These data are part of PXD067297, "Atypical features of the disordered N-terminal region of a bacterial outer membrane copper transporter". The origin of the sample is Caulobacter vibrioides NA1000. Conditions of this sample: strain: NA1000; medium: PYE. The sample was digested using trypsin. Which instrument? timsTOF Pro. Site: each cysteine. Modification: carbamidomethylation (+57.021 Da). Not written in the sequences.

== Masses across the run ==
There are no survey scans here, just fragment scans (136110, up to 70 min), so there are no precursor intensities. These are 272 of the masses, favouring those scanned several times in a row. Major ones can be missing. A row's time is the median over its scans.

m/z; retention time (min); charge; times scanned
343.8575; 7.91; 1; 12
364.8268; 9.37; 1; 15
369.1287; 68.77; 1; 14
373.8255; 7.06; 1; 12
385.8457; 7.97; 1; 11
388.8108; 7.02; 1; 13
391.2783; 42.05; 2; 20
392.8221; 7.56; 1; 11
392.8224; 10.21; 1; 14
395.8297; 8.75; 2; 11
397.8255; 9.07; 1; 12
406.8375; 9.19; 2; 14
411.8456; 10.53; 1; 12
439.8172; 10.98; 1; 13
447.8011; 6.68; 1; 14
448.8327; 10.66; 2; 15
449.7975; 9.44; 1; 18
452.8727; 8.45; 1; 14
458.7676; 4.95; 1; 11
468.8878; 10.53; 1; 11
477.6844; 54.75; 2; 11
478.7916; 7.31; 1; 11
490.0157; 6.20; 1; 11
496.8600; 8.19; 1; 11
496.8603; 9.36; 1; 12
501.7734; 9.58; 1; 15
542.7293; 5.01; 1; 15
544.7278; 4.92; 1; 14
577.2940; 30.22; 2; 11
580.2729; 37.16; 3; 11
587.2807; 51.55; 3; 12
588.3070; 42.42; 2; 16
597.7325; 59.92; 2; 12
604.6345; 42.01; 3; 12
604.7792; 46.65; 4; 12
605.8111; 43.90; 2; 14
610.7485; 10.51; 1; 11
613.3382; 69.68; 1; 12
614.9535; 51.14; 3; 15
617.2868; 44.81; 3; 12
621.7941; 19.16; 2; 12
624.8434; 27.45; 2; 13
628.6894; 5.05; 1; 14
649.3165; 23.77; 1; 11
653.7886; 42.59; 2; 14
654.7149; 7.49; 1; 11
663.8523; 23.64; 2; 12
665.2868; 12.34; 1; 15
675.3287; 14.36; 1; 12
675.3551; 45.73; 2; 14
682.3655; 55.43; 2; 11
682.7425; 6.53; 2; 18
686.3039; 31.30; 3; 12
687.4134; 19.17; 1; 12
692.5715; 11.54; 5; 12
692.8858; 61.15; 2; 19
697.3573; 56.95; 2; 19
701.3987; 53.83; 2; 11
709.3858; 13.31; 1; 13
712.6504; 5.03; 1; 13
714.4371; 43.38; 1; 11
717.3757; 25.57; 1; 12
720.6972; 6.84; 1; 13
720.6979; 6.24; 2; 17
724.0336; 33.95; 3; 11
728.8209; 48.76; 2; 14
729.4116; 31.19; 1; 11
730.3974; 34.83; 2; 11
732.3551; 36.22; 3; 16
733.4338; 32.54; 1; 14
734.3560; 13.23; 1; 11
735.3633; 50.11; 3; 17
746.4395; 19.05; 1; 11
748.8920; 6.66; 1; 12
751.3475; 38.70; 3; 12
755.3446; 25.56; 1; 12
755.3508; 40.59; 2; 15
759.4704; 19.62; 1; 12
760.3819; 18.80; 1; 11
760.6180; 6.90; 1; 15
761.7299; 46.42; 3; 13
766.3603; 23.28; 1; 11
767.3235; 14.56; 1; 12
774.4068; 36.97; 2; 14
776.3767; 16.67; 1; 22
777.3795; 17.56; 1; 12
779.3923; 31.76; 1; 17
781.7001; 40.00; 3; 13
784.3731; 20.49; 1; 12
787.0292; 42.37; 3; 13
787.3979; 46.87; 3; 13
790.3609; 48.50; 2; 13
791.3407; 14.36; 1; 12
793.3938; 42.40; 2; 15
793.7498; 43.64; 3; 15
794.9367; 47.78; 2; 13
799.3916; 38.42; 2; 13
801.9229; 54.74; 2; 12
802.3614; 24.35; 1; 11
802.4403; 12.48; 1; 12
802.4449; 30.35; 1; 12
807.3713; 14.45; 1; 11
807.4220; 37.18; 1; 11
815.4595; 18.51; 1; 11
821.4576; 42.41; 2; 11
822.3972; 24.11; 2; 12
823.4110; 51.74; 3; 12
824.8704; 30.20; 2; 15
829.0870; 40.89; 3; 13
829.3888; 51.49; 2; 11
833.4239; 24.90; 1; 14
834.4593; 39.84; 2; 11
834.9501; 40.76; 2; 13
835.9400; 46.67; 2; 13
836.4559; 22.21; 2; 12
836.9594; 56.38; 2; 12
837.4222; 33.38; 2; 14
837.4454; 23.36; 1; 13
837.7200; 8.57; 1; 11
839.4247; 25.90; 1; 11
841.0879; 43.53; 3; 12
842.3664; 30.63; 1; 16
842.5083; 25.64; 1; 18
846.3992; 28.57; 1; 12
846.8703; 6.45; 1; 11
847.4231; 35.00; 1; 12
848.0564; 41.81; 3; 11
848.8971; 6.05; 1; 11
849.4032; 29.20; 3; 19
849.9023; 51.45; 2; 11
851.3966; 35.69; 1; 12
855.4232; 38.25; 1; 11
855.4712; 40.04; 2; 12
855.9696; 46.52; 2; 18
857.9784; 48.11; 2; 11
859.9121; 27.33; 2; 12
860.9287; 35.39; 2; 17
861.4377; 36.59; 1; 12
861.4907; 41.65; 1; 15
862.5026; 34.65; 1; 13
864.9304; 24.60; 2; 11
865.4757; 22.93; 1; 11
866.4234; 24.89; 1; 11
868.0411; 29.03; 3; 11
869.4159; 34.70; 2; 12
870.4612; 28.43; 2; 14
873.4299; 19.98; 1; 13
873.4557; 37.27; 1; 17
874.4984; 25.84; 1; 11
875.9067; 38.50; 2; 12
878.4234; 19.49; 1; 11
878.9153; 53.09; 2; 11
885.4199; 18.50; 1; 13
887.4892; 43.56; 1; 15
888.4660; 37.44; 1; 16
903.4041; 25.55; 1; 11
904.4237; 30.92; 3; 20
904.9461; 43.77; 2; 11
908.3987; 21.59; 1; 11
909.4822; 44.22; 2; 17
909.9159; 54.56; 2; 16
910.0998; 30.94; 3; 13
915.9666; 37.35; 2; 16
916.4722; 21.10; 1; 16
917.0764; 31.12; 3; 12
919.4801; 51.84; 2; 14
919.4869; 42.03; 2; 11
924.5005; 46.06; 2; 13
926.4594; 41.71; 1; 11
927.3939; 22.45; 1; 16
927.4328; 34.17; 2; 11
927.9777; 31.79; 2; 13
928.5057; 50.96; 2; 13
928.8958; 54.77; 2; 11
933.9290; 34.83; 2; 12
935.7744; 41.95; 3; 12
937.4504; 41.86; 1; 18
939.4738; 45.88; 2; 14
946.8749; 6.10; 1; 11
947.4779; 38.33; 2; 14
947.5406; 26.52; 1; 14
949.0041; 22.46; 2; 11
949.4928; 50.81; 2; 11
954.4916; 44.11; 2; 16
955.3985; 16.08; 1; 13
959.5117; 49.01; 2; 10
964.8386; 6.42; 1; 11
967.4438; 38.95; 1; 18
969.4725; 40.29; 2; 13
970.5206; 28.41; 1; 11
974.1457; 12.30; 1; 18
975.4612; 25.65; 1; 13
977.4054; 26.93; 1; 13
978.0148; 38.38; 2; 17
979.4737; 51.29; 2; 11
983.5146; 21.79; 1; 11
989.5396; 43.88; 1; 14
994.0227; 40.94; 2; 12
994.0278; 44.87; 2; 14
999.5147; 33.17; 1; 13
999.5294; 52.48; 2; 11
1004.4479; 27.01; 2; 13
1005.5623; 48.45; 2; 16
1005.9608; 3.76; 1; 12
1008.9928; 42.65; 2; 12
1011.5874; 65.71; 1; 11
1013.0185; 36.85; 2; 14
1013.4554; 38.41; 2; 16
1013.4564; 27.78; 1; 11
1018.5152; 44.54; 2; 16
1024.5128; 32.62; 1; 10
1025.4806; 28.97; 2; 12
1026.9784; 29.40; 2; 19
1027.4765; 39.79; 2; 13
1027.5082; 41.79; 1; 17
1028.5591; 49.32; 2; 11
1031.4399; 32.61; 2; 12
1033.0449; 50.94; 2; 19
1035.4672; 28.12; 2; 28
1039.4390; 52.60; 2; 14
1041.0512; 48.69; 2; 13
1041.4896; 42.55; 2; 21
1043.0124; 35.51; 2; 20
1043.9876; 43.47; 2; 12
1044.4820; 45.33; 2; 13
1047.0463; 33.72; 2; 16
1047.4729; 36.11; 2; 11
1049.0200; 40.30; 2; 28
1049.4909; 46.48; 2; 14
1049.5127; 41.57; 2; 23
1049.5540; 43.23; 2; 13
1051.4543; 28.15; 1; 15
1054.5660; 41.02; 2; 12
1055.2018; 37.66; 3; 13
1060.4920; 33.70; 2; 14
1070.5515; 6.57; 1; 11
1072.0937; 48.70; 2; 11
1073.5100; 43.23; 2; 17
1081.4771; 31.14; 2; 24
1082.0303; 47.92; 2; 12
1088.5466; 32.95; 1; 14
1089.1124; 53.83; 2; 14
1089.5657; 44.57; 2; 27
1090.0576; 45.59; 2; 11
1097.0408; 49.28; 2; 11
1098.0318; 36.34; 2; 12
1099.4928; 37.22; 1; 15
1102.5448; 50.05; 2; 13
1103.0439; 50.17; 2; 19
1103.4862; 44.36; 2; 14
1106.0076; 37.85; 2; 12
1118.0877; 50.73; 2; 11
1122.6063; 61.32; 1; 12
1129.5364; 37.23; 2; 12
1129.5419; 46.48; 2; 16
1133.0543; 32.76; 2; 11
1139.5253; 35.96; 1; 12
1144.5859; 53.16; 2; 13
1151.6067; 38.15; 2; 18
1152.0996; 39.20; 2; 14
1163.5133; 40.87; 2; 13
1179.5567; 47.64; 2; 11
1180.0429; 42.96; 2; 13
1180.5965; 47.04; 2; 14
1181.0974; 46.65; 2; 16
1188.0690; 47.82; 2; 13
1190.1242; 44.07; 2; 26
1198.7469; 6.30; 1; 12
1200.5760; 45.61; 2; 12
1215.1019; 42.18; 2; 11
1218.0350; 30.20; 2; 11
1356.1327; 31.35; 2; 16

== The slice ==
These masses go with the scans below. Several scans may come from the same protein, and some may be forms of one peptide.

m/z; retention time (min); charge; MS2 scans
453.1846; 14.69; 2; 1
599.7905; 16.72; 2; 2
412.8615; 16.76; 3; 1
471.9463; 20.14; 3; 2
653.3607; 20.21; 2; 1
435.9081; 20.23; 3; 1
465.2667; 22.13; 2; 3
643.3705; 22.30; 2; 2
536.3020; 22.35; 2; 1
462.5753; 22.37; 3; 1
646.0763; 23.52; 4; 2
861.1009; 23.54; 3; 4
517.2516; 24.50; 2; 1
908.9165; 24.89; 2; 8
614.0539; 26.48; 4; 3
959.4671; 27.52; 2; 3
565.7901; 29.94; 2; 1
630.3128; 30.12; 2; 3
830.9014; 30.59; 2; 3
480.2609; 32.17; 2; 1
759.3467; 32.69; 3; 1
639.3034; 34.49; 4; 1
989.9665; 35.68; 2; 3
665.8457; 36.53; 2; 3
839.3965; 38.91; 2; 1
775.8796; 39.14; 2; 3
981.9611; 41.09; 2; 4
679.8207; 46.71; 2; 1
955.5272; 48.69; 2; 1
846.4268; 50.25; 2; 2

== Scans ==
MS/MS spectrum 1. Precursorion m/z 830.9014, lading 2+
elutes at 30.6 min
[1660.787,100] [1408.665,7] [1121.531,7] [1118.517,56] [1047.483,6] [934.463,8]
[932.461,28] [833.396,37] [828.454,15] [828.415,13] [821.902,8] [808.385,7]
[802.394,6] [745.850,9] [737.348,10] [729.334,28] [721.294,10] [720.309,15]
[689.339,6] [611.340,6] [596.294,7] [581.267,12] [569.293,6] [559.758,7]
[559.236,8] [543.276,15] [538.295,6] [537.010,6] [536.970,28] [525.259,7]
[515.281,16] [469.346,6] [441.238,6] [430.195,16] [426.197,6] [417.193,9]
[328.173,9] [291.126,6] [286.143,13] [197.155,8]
Sequence: GIDTGVADVIGSDHAPH
Reliability: firm
Protein: Dihydroorotase (CCNA_00392, A0A0H3C5S1)
Interpreted peaks: b3 286.143, y8++ 417.193, b5-H2O 426.197, a6 515.281, b6-H2O 525.259, b6 543.276, y11++ 559.758, b7-H2O 596.294, y7 720.309, b8 729.334, y15++ 745.850, y16++ 802.394, prec-H2O++ 821.902, b9 828.415, y8 833.396, y9 932.461, y10 1047.483, y11 1118.517, b15 1408.665, prec 1660.787

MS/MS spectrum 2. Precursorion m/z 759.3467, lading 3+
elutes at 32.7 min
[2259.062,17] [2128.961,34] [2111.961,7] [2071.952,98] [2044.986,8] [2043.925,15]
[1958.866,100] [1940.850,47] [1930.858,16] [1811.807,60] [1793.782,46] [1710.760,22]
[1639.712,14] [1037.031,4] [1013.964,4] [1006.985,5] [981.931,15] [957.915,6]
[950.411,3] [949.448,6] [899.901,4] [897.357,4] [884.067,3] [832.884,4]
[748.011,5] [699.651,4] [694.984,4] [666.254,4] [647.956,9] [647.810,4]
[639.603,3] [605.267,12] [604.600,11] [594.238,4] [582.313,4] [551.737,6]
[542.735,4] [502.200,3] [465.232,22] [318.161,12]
Sequence: unidentified

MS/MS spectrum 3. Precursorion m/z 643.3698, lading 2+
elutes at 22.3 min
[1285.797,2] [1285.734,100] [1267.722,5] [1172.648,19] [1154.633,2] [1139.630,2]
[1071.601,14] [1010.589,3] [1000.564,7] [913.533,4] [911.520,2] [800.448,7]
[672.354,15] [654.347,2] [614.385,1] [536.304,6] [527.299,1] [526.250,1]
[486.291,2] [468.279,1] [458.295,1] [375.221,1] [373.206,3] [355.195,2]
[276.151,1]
Sequence: ITASLKPAEVEK
Reliability: firm
Protein: Large ribosomal subunit protein uL13 (rplM, A0A0H3C7X8)
Interpreted peaks: y2 276.151, b4-H2O 355.195, b4 373.206, y3 375.221, a5 458.295, b5-H2O 468.279, b5 486.291, int(PAEVE) 526.250, y10-H2O++ 527.299, y10++ 536.304, b6 614.385, y6-H2O 654.347, y6 672.354, y7 800.448, b9 911.520, y8 913.533, y9 1000.564, b10 1010.589, y10 1071.601, b11 1139.630, y11-H2O 1154.633, y11 1172.648, prec 1285.734

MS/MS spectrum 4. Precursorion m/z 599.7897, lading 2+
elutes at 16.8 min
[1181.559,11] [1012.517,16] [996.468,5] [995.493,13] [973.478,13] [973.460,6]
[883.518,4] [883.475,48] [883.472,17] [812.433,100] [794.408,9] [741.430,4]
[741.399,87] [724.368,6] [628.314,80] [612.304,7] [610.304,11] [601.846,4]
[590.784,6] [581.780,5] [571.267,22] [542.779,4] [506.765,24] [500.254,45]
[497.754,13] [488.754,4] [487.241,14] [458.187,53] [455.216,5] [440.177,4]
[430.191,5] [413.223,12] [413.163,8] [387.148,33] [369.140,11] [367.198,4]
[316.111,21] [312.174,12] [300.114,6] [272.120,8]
Sequence: DAQ(deam)AALQSTHR
Reliability: firm
Protein: Dihydroorotase (CCNA_00392, A0A0H3C5S1)
Interpreted peaks: y2 312.174, b3 316.111, b4-H2O 369.140, b4 387.148, y3 413.223, a5 430.191, b5-H2O 440.177, b5 458.187, y9-H2O++ 497.754, y4 500.254, y9++ 506.765, b6 571.267, prec-H2O++ 590.784, y5-H2O 610.304, y5 628.314, y6-NH3 724.368, y6 741.399, y7-H2O 794.408, y7 812.433, y8 883.475, y9-NH3 995.493, y9 1012.517

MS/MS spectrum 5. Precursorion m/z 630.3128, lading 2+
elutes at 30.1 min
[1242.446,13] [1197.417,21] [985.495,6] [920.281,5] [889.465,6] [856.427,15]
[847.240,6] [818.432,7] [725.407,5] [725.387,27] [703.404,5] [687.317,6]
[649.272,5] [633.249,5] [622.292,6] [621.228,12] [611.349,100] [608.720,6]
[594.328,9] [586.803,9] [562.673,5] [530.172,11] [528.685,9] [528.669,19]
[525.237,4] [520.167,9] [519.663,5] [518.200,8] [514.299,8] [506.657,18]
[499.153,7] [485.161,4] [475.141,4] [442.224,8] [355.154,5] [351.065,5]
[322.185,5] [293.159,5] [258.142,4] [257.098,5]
Sequence: GFAQMNPPIRE
Reliability: good
Protein: Dihydroorotase (CCNA_00392, A0A0H3C5S1)
Interpreted peaks: y4 514.299, b5-NH3 518.200, y5-NH3 594.328, y5 611.349, b6 649.272, y6 725.387, y7 856.427

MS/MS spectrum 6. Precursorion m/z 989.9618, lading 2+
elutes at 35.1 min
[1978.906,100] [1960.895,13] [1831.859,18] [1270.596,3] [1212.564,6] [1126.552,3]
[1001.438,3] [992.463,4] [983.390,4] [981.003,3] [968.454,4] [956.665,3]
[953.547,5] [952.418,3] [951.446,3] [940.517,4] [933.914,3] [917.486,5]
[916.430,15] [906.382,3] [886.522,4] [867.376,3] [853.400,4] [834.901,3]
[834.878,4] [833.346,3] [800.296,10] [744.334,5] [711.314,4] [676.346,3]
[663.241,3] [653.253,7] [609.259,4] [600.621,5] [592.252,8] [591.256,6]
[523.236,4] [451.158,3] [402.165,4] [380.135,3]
Sequence: VFM(ox)GASTGSLLVHDDEGVE
Reliability: fair
Protein: Dihydroorotase (CCNA_00392, A0A0H3C5S1), if the peptide is right
Interpreted peaks: b6-H2O 591.256, b6 609.259, y6 663.241, y7 800.296, b18++ 916.430, y11 1212.564, b18 1831.859

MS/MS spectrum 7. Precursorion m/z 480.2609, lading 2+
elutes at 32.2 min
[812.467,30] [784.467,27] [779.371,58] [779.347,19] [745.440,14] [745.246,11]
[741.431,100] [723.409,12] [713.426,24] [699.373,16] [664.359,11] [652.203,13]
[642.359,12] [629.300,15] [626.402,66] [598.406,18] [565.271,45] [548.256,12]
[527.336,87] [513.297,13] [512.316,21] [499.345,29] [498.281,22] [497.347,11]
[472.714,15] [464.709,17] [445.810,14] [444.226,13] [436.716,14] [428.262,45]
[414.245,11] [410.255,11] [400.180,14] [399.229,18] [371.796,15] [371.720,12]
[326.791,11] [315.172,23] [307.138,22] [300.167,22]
Sequence: KWIVVDAE
Reliability: good
Protein: Large ribosomal subunit protein uL13 (rplM, A0A0H3C7X8)
Interpreted peaks: b3-H2O 410.255, b3 428.262, b4 527.336, a5 598.406, b5 626.402, b6 741.431, a7 784.467, b7 812.467

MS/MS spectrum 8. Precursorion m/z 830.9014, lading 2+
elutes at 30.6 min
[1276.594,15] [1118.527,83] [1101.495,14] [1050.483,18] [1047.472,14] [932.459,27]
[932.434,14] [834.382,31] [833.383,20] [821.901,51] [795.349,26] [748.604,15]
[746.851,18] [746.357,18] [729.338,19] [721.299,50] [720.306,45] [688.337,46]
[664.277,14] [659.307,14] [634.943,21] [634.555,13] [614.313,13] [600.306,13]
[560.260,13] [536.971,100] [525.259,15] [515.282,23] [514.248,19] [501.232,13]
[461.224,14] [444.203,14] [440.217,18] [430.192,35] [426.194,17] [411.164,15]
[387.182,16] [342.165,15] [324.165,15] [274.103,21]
Same precursor as scan 1 and at about the same time. Recurring here: scan 1's b8, y7, y8, y9, y10 and y11.
Sequence: GIDTGVADVIGSDHAPH
Reliability: firm
Protein: Dihydroorotase (CCNA_00392, A0A0H3C5S1)
Interpreted peaks: int(DTG) 274.103, y3 324.165, b4 387.182, int(SDHA) 411.164, b5-H2O 426.194, b5 444.203, y4 461.224, b6-H2O 525.259, b7 614.313, y14++ 688.337, y7 720.306, b8 729.338, prec-H2O++ 821.901, y8 833.383, y9 932.459, y10 1047.472, y11 1118.527

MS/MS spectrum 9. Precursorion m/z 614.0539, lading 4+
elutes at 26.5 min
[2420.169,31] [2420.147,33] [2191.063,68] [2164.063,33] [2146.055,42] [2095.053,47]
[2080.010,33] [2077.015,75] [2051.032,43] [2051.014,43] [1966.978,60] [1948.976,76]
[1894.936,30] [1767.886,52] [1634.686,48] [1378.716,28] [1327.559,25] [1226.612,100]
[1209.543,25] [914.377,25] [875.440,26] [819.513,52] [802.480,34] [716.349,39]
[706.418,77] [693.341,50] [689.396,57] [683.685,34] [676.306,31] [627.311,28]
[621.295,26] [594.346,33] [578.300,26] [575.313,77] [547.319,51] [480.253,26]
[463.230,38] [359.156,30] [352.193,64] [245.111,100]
Sequence: QLTHLLIYNNGEHPHQAQNPE
Reliability: good
Protein: Large ribosomal subunit protein uL13 (rplM, A0A0H3C7X8)
Interpreted peaks: y2 245.111, y3 359.156, b4-NH3 463.230, b4 480.253, b6-NH3 689.396, b6 706.418, b7-NH3 802.480, b7 819.513, b15-H2O++ 875.440, b12-H2O 1378.716, y14 1634.686, b15 1767.886, b17-H2O 1948.976, b17 1966.978, b18-H2O 2077.015, b18 2095.053, b19-H2O 2191.063

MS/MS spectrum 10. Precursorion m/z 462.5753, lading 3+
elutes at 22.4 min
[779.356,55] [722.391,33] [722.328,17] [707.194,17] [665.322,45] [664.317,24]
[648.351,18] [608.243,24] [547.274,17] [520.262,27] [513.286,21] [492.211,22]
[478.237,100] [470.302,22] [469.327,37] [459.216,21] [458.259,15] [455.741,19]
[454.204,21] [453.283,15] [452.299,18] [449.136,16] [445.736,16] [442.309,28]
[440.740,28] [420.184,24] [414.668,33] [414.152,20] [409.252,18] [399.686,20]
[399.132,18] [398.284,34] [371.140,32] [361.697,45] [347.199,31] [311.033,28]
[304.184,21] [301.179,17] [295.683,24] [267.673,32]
Sequence: RVITHDWMATR
Reliability: firm
Protein: Dihydroorotase (CCNA_00392, A0A0H3C5S1)
Interpreted peaks: b5++ 304.184, y3 347.199, b6++ 361.697, a4 442.309, b7-H2O++ 445.736, b4-H2O 452.299, b4-NH3 453.283, b4 470.302, y4 478.237, b8++ 520.262, b9-NH3++ 547.274, y5 664.317, b6 722.391, y6 779.356

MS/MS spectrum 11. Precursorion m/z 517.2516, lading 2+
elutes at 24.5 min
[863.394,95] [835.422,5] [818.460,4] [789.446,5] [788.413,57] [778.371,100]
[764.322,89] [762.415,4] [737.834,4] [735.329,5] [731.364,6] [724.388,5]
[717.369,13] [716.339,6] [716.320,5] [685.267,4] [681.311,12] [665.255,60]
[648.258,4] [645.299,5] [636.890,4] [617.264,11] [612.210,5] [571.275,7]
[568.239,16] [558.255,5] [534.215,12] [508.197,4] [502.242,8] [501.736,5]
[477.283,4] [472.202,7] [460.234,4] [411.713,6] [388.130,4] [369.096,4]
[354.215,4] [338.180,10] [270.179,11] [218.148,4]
Sequence: GIVVMRDDE
Reliability: firm
Protein: Dihydroorotase (CCNA_00392, A0A0H3C5S1)
Interpreted peaks: b3 270.179, int(VMRD) 502.242, y4 534.215, y5 665.255, y6 764.322, y7 863.394

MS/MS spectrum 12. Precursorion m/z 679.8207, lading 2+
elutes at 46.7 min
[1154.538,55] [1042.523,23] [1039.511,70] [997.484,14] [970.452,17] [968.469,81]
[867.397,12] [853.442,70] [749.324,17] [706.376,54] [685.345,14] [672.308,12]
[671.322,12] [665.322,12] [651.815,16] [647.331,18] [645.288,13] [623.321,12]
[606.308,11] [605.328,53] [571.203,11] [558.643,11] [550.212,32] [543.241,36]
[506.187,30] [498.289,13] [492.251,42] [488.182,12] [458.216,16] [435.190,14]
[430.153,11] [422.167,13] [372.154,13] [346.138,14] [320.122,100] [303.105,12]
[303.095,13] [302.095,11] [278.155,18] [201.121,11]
Sequence: GFDADFTIVDMK
Reliability: firm
Protein: Dihydroorotase (CCNA_00392, A0A0H3C5S1)
Interpreted peaks: y2 278.155, b3 320.122, int(ADFT) 435.190, b5-H2O 488.182, y4 492.251, b5 506.187, y5 605.328, y6 706.376, y7 853.442, b8 867.397, y8 968.469, y9 1039.511, y10 1154.538

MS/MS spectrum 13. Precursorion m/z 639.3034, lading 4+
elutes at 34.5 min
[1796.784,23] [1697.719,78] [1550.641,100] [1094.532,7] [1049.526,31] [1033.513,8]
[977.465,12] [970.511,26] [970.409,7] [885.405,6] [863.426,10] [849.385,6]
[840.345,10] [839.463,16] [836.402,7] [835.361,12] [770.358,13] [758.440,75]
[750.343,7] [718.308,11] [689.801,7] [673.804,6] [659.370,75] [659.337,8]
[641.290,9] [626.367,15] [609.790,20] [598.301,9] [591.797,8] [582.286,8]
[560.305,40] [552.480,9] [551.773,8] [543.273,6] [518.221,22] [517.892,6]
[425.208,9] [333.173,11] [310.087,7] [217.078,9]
Sequence: HRPDYTPHVDCGDFVVVINADK
Reliability: good
Protein: Large ribosomal subunit protein uL13 (rplM, A0A0H3C7X8)
Interpreted peaks: y3 333.173, b7-H2O++ 425.208, y5-NH3 543.273, y5 560.305, b10++ 609.790, y6 659.370, b11++ 689.801, b12++ 718.308, y7 758.440, b6 770.358, b14-H2O++ 840.345, b7-H2O 849.385, b13 1550.641, b14 1697.719, b15 1796.784

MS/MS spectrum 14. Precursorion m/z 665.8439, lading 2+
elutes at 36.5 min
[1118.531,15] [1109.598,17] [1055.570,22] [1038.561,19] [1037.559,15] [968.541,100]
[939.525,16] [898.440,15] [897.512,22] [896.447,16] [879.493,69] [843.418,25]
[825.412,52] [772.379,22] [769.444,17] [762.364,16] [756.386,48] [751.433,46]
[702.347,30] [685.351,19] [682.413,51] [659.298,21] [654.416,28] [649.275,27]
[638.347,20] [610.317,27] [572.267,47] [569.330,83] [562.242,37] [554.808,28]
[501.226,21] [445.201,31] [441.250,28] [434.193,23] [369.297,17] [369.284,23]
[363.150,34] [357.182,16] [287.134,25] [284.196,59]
Sequence: IVAIGDLSQASAGE
Reliability: firm
Protein: Dihydroorotase (CCNA_00392, A0A0H3C5S1)
Interpreted peaks: b3 284.196, int(SQA) 287.134, y4 363.150, y5 434.193, y6 562.242, b6 569.330, y7 649.275, a7 654.416, b7 682.413, b8-H2O 751.433, y8 762.364, b8 769.444, b9-H2O 879.493, b9 897.512, b10 968.541, b11-H2O 1037.559, b11-NH3 1038.561, b11 1055.570, b12-NH3 1109.598, y12 1118.531

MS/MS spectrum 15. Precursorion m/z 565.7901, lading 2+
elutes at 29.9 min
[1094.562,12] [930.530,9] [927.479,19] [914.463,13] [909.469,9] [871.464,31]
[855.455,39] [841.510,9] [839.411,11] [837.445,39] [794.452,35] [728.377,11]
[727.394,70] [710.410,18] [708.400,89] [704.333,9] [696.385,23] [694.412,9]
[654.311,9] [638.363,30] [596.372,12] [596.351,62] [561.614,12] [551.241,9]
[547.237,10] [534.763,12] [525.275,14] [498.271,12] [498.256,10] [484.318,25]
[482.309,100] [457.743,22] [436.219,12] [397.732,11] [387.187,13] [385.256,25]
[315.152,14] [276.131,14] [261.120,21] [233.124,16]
Relative to scan 5, this peptide measures about 129.05 Da lighter. Shifted by that mass: scan 5's y4 to 385.256 (y3 here), y5 to 482.309 (y4 here), y6 to 596.351 (y5 here), y7 to 727.394 (y6 here).
Sequence: GFAQMNPPIR
Reliability: firm
Protein: Dihydroorotase (CCNA_00392, A0A0H3C5S1)
Interpreted peaks: b3 276.131, y3 385.256, y4 482.309, y5 596.351, y6 727.394, y7 855.455, y8-NH3 909.469

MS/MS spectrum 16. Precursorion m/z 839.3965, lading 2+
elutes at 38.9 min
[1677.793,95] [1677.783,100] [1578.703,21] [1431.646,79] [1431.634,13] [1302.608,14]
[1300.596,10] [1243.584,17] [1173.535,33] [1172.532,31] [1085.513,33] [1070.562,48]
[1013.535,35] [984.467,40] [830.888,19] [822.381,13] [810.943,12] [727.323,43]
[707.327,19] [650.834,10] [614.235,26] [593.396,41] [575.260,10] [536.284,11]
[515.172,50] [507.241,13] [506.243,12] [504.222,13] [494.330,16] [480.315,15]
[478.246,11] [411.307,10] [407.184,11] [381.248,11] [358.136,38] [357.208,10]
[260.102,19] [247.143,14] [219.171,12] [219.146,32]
Sequence: VFMGASTGSLLVHDDE
Reliability: firm
Protein: Dihydroorotase (CCNA_00392, A0A0H3C5S1)
Interpreted peaks: a2 219.146, b2 247.143, a5 478.246, b5 506.243, y4 515.172, b6-H2O 575.260, y5 614.235, b13++ 650.834, y14-H2O++ 707.327, y6 727.323, prec-NH3++ 830.888, y9 984.467, y10 1085.513, y11 1172.532, y11 isotope 1173.535, y12 1243.584, y13 1300.596, y14 1431.646, y15 1578.703, prec 1677.783

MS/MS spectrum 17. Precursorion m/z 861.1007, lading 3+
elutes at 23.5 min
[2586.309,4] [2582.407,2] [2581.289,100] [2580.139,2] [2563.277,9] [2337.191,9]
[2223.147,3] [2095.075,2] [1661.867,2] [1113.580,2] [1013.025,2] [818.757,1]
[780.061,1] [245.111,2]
Against scan 9, this peptide measures about 128.09 Da heavier. The peaks in common include that scan's y2. Shifted by that mass: scan 9's b17 to 2095.075 (b18 here), b18 to 2223.147 (b19 here).
Sequence: KQLTHLLIYNNGEHPHQAQNPE
Reliability: tentative
Protein: Large ribosomal subunit protein uL13 (rplM, A0A0H3C7X8), if the peptide is right
Interpreted peaks: y2 245.111, b14 1661.867, b18 2095.075, b19 2223.147, b20 2337.191, prec 2581.289

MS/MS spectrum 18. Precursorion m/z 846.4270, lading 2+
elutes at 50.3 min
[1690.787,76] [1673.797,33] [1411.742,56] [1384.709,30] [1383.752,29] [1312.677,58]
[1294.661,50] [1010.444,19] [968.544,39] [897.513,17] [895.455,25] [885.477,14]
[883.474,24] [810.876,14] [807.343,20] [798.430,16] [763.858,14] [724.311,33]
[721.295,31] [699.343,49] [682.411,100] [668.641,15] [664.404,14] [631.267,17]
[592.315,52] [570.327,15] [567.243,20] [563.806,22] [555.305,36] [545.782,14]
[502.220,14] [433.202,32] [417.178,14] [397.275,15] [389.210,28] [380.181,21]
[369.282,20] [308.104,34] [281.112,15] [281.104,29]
Relative to scan 14, the neutral mass is about 361.17 Da heavier. Shared peaks include that scan's b7, b9 and b10. Moved by the same mass: that scan's y4 to 724.311 (y7 here), y7 to 1010.444 (y10 here).
Sequence: IVAIGDLSQASAGEVFD
Reliability: good
Protein: Dihydroorotase (CCNA_00392, A0A0H3C5S1)
Interpreted peaks: y2 281.112, y3 380.181, b4 397.275, b7-H2O 664.404, b7 682.411, y7 724.311, b9 897.513, b10 968.544, y10 1010.444, b14-H2O 1294.661, b14 1312.677, a15 1383.752, b15 1411.742

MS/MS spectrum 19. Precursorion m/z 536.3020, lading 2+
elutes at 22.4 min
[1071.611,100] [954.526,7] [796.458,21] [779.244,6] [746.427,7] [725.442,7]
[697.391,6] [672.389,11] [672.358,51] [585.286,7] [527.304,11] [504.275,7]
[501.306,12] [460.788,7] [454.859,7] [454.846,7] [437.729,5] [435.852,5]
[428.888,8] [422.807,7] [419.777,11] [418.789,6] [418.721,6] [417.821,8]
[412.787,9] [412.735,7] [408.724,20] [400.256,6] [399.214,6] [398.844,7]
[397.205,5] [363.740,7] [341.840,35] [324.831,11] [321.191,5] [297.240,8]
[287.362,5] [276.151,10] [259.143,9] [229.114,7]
Relative to scan 3, this peptide measures about 214.14 Da lighter. Shared peaks include scan 3's y6. Shifted by that mass: that scan's b6 to 400.256 (b4 here), b9 to 697.391 (b7 here), b10 to 796.458 (b8 here).
Sequence: ASLKPAEVEK
Reliability: fair
Protein: Large ribosomal subunit protein uL13 (rplM, A0A0H3C7X8), if the peptide is right
Interpreted peaks: b4 400.256, prec-H2O++ 527.304, y6 672.358, b7 697.391, b8 796.458, prec 1071.611

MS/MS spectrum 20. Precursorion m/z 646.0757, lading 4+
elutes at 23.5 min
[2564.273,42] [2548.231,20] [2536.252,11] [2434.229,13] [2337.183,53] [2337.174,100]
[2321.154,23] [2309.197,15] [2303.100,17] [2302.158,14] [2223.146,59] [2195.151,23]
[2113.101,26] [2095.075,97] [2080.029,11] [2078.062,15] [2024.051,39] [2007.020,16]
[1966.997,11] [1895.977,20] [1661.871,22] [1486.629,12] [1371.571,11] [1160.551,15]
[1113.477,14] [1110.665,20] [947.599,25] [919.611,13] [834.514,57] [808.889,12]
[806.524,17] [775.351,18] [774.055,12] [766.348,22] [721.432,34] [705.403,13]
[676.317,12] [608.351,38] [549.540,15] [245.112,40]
Against scan 9, the neutral mass is about 128.09 Da heavier. The peaks in common include scan 9's y2. Shifted by that mass: that scan's b4 to 608.351 (b5 here), b6 to 834.514 (b7 here), b7 to 947.599 (b8 here), b15 to 1895.977 (b16 here), b17 to 2095.075 (b18 here).
Sequence: KQLTHLLIYNNGEHPHQAQNPE
Reliability: firm
Protein: Large ribosomal subunit protein uL13 (rplM, A0A0H3C7X8)
Interpreted peaks: y2 245.112, b5 608.351, int(PHQAQN) 676.317, b6 721.432, a7 806.524, b7 834.514, a8 919.611, b8 947.599, b9 1110.665, b14 1661.871, b16 1895.977, b17-NH3 2007.020, b17 2024.051, b18-NH3 2078.062, b18 2095.075, a19 2195.151, b19 2223.146, b20 2337.183, b21 2434.229

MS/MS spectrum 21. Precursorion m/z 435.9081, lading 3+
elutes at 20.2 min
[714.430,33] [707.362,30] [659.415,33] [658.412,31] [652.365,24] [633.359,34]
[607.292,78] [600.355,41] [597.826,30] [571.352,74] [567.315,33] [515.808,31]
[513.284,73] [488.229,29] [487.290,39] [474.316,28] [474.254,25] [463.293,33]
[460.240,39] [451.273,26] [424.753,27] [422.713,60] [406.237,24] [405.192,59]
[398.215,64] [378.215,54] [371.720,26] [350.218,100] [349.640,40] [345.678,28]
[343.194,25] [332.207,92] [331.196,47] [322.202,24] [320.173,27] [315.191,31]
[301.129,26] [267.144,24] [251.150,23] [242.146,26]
Sequence: IHVLHVTTKEE
Reliability: good
Protein: Dihydroorotase (CCNA_00392, A0A0H3C5S1)
Interpreted peaks: b2 251.150, int(TTK) 331.196, b3-H2O 332.207, b3 350.218, y10+++ 398.215, y3 405.192, b8++ 451.273, int(TTKE) 460.240, b4 463.293, y4-H2O 488.229, b5 600.355, y5 607.292

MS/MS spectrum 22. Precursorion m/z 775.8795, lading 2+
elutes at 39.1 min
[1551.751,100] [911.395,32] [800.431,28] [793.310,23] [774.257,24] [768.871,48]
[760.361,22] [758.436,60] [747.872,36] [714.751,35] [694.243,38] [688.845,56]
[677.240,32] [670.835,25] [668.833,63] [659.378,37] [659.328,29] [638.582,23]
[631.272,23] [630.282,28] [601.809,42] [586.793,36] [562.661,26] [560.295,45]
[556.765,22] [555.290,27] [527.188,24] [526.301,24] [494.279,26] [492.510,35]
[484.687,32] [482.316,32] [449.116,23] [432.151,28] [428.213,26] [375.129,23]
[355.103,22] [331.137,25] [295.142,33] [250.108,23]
Against scan 13, this peptide measures about 1003.44 Da lighter. The peaks in common include that scan's y5, y6 and y7.
Sequence: VDCGDFVVVINADK
Reliability: firm
Protein: Large ribosomal subunit protein uL13 (rplM, A0A0H3C7X8)
Interpreted peaks: b3 375.129, b4 432.151, y9-NH3++ 494.279, y5 560.295, y6 659.378, y12++ 668.833, b6 694.243, y7 758.436, b7 793.310

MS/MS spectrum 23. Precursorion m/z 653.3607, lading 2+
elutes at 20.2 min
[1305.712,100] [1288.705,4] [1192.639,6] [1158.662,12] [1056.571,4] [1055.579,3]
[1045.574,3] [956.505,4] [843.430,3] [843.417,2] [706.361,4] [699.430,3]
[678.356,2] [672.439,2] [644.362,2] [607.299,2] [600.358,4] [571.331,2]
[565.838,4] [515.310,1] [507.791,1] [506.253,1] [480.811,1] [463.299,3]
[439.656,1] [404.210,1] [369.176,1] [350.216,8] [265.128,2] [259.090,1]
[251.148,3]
Same neutral mass as scan 21, at another charge and at about the same time. The peaks in common include scan 21's b2, b3, b4, b5 and y5.
Sequence: IHVLHVTTKEE
Reliability: firm
Protein: Dihydroorotase (CCNA_00392, A0A0H3C5S1)
Interpreted peaks: b2 251.148, y2-H2O 259.090, b3 350.216, b4 463.299, y4 506.253, b9++ 515.310, b10-NH3++ 571.331, b5 600.358, y5 607.299, prec-H2O++ 644.362, b6 699.430, y6 706.361, y7 843.417, y8 956.505, y9 1055.579, b10 1158.662, y10 1192.639, prec 1305.712

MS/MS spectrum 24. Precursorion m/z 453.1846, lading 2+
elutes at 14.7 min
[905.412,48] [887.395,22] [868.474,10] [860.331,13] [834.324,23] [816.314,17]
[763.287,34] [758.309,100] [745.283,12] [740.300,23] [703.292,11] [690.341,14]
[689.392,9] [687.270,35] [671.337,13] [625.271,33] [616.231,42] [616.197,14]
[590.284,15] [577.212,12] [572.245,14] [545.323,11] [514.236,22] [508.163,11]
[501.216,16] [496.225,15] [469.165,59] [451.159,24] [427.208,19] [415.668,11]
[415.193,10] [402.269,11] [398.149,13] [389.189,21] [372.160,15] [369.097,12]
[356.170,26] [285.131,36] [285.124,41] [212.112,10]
Sequence: AAFHSEDE
Reliability: firm
Protein: Dihydroorotase (CCNA_00392, A0A0H3C5S1)
Interpreted peaks: int(AFH) 356.170, b4 427.208, int(HSED) 469.165, b5-H2O 496.225, b5 514.236, b6-H2O 625.271, b7-H2O 740.300, y6-H2O 745.283, b7 758.309, y6 763.287, y7-H2O 816.314, y7 834.324

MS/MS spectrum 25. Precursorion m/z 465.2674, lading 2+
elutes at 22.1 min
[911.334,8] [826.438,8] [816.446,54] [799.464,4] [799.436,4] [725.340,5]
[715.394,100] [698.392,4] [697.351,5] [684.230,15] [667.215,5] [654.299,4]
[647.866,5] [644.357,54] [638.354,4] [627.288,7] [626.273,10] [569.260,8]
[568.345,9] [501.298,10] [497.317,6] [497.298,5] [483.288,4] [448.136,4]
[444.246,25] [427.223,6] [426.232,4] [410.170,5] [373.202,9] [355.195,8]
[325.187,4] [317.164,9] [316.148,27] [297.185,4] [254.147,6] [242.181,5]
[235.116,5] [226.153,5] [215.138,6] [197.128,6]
Relative to scan 3, this peptide measures about 356.20 Da lighter. The peaks in common include that scan's b4. Moved by the same mass: scan 3's y6 to 316.148 (y3 here), y7 to 444.246 (y4 here), y9 to 644.357 (y6 here), y10 to 715.394 (y7 here), y11 to 816.446 (y8 here).
Sequence: ITASLKPAE
Reliability: firm
Protein: Large ribosomal subunit protein uL13 (rplM, A0A0H3C7X8)
Interpreted peaks: b2-H2O 197.128, b2 215.138, int(KP) 226.153, y3 316.148, b4-H2O 355.195, b4 373.202, y4-H2O 426.232, y4 444.246, y6 644.357, y7 715.394, y8 816.446

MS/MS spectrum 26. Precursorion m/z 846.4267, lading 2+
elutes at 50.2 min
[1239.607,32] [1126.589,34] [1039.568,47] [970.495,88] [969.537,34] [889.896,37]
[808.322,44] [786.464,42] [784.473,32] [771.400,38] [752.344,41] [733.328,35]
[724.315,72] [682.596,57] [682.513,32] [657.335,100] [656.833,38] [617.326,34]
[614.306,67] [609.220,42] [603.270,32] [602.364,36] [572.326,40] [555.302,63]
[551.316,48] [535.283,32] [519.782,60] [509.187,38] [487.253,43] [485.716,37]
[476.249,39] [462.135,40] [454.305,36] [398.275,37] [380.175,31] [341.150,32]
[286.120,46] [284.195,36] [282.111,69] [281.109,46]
Same precursor as scan 18 and at about the same time. Shared peaks include scan 18's y2, y3 and y7.
Sequence: IVAIGDLSQASAGEVFD
Reliability: fair
Protein: Dihydroorotase (CCNA_00392, A0A0H3C5S1), if the peptide is right
Interpreted peaks: y2 281.109, b3 284.195, y3 380.175, b5 454.305, b6-H2O 551.316, y7 724.315, b12 1126.589

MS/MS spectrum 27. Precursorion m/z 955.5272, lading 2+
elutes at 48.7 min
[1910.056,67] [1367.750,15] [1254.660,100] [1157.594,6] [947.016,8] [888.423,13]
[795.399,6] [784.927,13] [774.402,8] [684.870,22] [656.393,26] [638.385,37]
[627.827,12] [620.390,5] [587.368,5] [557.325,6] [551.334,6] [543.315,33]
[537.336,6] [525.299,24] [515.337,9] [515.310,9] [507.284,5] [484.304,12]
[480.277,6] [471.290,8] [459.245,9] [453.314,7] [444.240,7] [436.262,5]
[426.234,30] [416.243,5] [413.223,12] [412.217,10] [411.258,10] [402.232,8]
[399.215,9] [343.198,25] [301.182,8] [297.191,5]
Sequence: ATGLTVLPGVIDSQVHFR
Reliability: good
Protein: Dihydroorotase (CCNA_00392, A0A0H3C5S1)
Interpreted peaks: b4 343.198, int(TVLP) 411.258, b5-H2O 426.234, b5 444.240, y3 459.245, b6-H2O 525.299, b6 543.315, y11++ 627.827, b7-H2O 638.385, b7 656.393, y7 888.423, prec-NH3++ 947.016, y10 1157.594, y11 1254.660, y12 1367.750

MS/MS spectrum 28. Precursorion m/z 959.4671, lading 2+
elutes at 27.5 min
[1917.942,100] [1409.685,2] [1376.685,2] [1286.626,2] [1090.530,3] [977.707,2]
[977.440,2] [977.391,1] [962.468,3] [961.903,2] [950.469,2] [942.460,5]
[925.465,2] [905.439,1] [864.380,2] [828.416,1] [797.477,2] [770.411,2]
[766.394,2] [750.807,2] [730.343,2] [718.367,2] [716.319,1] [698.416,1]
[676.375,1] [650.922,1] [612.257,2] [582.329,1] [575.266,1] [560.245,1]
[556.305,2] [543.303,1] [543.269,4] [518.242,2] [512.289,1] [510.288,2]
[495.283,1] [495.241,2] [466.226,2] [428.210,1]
Against scan 1, the neutral mass is about 257.13 Da heavier. Recurring here: scan 1's b6 and b9. Shifted by that mass: scan 1's y7 to 977.440 (y9 here), y8 to 1090.530 (y10 here).
Sequence: GIDTGVADVIGSDHAPHTR
Reliability: good
Protein: Dihydroorotase (CCNA_00392, A0A0H3C5S1)
Interpreted peaks: y4 510.288, b6 543.269, y6 718.367, y15++ 766.394, b9 828.416, prec-H2O++ 950.469, y9 977.440, y10 1090.530, y12-H2O 1286.626

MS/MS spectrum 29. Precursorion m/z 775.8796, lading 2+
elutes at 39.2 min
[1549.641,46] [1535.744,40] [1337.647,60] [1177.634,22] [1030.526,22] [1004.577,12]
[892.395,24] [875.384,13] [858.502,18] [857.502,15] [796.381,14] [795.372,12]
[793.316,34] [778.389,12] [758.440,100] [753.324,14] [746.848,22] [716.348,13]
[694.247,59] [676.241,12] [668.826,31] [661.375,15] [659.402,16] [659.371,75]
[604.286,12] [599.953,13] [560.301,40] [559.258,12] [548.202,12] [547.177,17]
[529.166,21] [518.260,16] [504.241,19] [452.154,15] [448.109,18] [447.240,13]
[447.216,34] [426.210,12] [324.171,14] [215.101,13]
The same precursor as scan 22 and at about the same time. Recurring here: that scan's b6, b7, y5, y6, y7 and y12++.
Sequence: VDCGDFVVVINADK
Reliability: firm
Protein: Large ribosomal subunit protein uL13 (rplM, A0A0H3C7X8)
Interpreted peaks: b2 215.101, y4 447.216, int(DCGD) 448.109, b5-H2O 529.166, b5 547.177, y5 560.301, y6 659.371, y12++ 668.826, b6-H2O 676.241, b6 694.247, y7 758.440, b7 793.316, y8 857.502, b8 892.395, y9 1004.577

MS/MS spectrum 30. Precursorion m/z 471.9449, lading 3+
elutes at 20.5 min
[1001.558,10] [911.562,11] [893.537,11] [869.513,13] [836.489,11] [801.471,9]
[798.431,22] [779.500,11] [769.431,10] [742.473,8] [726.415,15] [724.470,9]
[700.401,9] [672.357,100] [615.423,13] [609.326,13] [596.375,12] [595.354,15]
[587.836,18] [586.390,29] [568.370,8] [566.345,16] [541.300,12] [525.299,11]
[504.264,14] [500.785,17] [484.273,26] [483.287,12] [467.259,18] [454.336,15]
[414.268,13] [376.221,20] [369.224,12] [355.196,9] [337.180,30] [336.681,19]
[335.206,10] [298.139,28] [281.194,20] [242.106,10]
Sequence: KITASLKPAEVEK
Reliability: tentative
Protein: Large ribosomal subunit protein uL13 (rplM, A0A0H3C7X8), if the peptide is right
Interpreted peaks: int(PAE) 298.139, y6++ 336.681, b4 414.268, b5-H2O 483.287, b5-NH3 484.273, y9++ 500.785, y4 504.264, b6-H2O 596.375, y6 672.357, b7-H2O 724.470, b7 742.473, b9-NH3 893.537

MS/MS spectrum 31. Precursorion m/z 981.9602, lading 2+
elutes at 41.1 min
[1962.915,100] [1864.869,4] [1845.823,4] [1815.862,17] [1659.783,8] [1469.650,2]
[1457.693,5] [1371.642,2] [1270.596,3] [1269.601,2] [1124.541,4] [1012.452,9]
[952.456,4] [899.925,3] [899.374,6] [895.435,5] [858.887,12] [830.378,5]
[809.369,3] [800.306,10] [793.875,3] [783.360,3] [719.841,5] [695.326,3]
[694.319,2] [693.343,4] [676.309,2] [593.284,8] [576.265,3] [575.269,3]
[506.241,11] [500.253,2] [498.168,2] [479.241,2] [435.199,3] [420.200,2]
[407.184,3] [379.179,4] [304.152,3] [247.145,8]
Compared with scan 16, the neutral mass is about 285.13 Da heavier. The peaks in common include that scan's b2 and b5. Shifted by that mass: that scan's y4 to 800.306 (y7 here), y5 to 899.374 (y8 here), y6 to 1012.452 (y9 here), y9 to 1269.601 (y12 here).
Sequence: VFMGASTGSLLVHDDEGVE
Reliability: firm
Protein: Dihydroorotase (CCNA_00392, A0A0H3C5S1)
Interpreted peaks: b2 247.145, y3 304.152, b4 435.199, b5 506.241, b6-H2O 575.269, b6 593.284, b7-H2O 676.309, b7 694.319, y7 800.306, b16++ 830.378, b17++ 858.887, y8 899.374, y9 1012.452, y12 1269.601, y12 isotope 1270.596, y14 1457.693, b16 1659.783, b18 1815.862, y18-H2O 1845.823, prec 1962.915

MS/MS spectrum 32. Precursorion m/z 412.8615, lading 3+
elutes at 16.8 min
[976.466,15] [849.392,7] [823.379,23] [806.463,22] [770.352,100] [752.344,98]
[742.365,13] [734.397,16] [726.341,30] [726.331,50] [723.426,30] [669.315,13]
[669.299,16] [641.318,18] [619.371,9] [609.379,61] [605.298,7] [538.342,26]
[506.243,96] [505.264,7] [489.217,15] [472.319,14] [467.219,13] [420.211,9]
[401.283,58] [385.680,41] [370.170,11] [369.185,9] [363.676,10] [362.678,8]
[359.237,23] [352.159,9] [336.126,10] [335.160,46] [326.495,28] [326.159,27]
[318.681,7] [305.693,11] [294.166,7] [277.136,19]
Sequence: HRPDYTPHVD
Reliability: firm
Protein: Large ribosomal subunit protein uL13 (rplM, A0A0H3C7X8)
Interpreted peaks: b2-NH3 277.136, b2 294.166, b5++ 335.160, y3-H2O 352.159, int(RPD) 369.185, y3 370.170, b6++ 385.680, y4 467.219, b4-NH3 489.217, b4 506.243, b6-H2O 752.344, b6 770.352, b7-H2O 849.392

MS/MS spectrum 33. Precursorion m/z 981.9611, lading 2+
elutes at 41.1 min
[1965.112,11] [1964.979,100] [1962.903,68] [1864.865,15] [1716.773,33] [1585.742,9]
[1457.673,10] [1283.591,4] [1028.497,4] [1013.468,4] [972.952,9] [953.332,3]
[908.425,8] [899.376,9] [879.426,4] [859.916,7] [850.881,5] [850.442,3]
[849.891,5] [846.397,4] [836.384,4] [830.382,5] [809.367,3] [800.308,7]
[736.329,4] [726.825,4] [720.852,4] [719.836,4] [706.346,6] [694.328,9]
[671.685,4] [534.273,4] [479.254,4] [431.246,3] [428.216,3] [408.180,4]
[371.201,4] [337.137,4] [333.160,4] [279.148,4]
The same precursor as scan 31 and at about the same time. Shared peaks include scan 31's b7, b16++, y7, y8 and y14.
Sequence: VFMGASTGSLLVHDDEGVE
Reliability: good
Protein: Dihydroorotase (CCNA_00392, A0A0H3C5S1)
Interpreted peaks: b7 694.328, y7 800.308, b16++ 830.382, b17-H2O++ 849.891, y8 899.376, b18++ 908.425, prec-H2O++ 972.952, y14 1457.673, y16 1585.742, b17 1716.773, prec 1962.903

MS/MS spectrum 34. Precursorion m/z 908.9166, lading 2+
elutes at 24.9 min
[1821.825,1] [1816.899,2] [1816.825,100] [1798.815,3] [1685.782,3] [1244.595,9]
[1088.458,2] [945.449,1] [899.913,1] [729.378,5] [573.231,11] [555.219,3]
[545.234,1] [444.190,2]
Sequence: MPNTEPTTTDPDALADK
Reliability: good
Protein: Dihydroorotase (CCNA_00392, A0A0H3C5S1)
Interpreted peaks: b4 444.190, a5 545.234, b5-H2O 555.219, b5 573.231, y7 729.378, prec-H2O++ 899.913, y9 945.449, b10 1088.458, y12 1244.595, y16 1685.782, prec 1816.825

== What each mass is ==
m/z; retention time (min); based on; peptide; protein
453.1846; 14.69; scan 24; AAFHSEDE; Dihydroorotase (A0A0H3C5S1)
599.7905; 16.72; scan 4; DAQ(deam)AALQSTHR; Dihydroorotase (A0A0H3C5S1)
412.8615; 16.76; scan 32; HRPDYTPHVD; rplM
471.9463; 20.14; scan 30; KITASLKPAEVEK (only a guess); rplM, if the peptide is right
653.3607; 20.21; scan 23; IHVLHVTTKEE; Dihydroorotase (A0A0H3C5S1)
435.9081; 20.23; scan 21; IHVLHVTTKEE; Dihydroorotase (A0A0H3C5S1)
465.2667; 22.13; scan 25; ITASLKPAE; rplM
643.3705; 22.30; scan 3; ITASLKPAEVEK; rplM
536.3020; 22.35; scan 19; ASLKPAEVEK (uncertain); rplM, if the peptide is right
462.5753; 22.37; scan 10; RVITHDWMATR; Dihydroorotase (A0A0H3C5S1)
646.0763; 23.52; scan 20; KQLTHLLIYNNGEHPHQAQNPE; rplM
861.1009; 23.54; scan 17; KQLTHLLIYNNGEHPHQAQNPE (uncertain); rplM, if the peptide is right
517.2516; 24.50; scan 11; GIVVMRDDE; Dihydroorotase (A0A0H3C5S1)
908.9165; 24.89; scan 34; MPNTEPTTTDPDALADK; Dihydroorotase (A0A0H3C5S1)
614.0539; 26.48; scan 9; QLTHLLIYNNGEHPHQAQNPE; rplM
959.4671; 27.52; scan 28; GIDTGVADVIGSDHAPHTR; Dihydroorotase (A0A0H3C5S1)
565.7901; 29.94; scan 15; GFAQMNPPIR; Dihydroorotase (A0A0H3C5S1)
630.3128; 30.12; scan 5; GFAQMNPPIRE; Dihydroorotase (A0A0H3C5S1)
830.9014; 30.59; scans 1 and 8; GIDTGVADVIGSDHAPH; Dihydroorotase (A0A0H3C5S1)
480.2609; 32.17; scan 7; KWIVVDAE; rplM
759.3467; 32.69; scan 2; not assigned; -
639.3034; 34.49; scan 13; HRPDYTPHVDCGDFVVVINADK; rplM
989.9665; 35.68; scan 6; VFM(ox)GASTGSLLVHDDEGVE (uncertain); Dihydroorotase (A0A0H3C5S1), if the peptide is right
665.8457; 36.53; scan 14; IVAIGDLSQASAGE; Dihydroorotase (A0A0H3C5S1)
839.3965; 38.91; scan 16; VFMGASTGSLLVHDDE; Dihydroorotase (A0A0H3C5S1)
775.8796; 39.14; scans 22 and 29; VDCGDFVVVINADK; rplM
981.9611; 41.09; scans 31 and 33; VFMGASTGSLLVHDDEGVE; Dihydroorotase (A0A0H3C5S1)
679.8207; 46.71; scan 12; GFDADFTIVDMK; Dihydroorotase (A0A0H3C5S1)
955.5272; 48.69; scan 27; ATGLTVLPGVIDSQVHFR; Dihydroorotase (A0A0H3C5S1)
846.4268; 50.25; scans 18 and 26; IVAIGDLSQASAGEVFD; Dihydroorotase (A0A0H3C5S1)

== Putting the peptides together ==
- Scans 1, 4, 5, 8, 10, 11, 12, 14, 15, 16, 18, 21, 23, 24, 27, 28, 31, 33 and 34: 16 peptides of Dihydroorotase (CCNA_00392, A0A0H3C5S1). These scans cover residues 32-66, 94-110, 150-168, 178-185, 208-218, 230-240, 273-283, 293-311, 372-383, 386-396 and 418-426 of its 444 residues. Scans 6 and 26 may belong here too.
- Scans 3, 7, 9, 13, 20, 22, 25, 29 and 32: 8 peptides of Large ribosomal subunit protein uL13 (rplM, A0A0H3C7X8). These scans cover residues 4-23, 42-63 and 121-142 of its 157 residues. Scans 17, 19 and 30 may belong here too.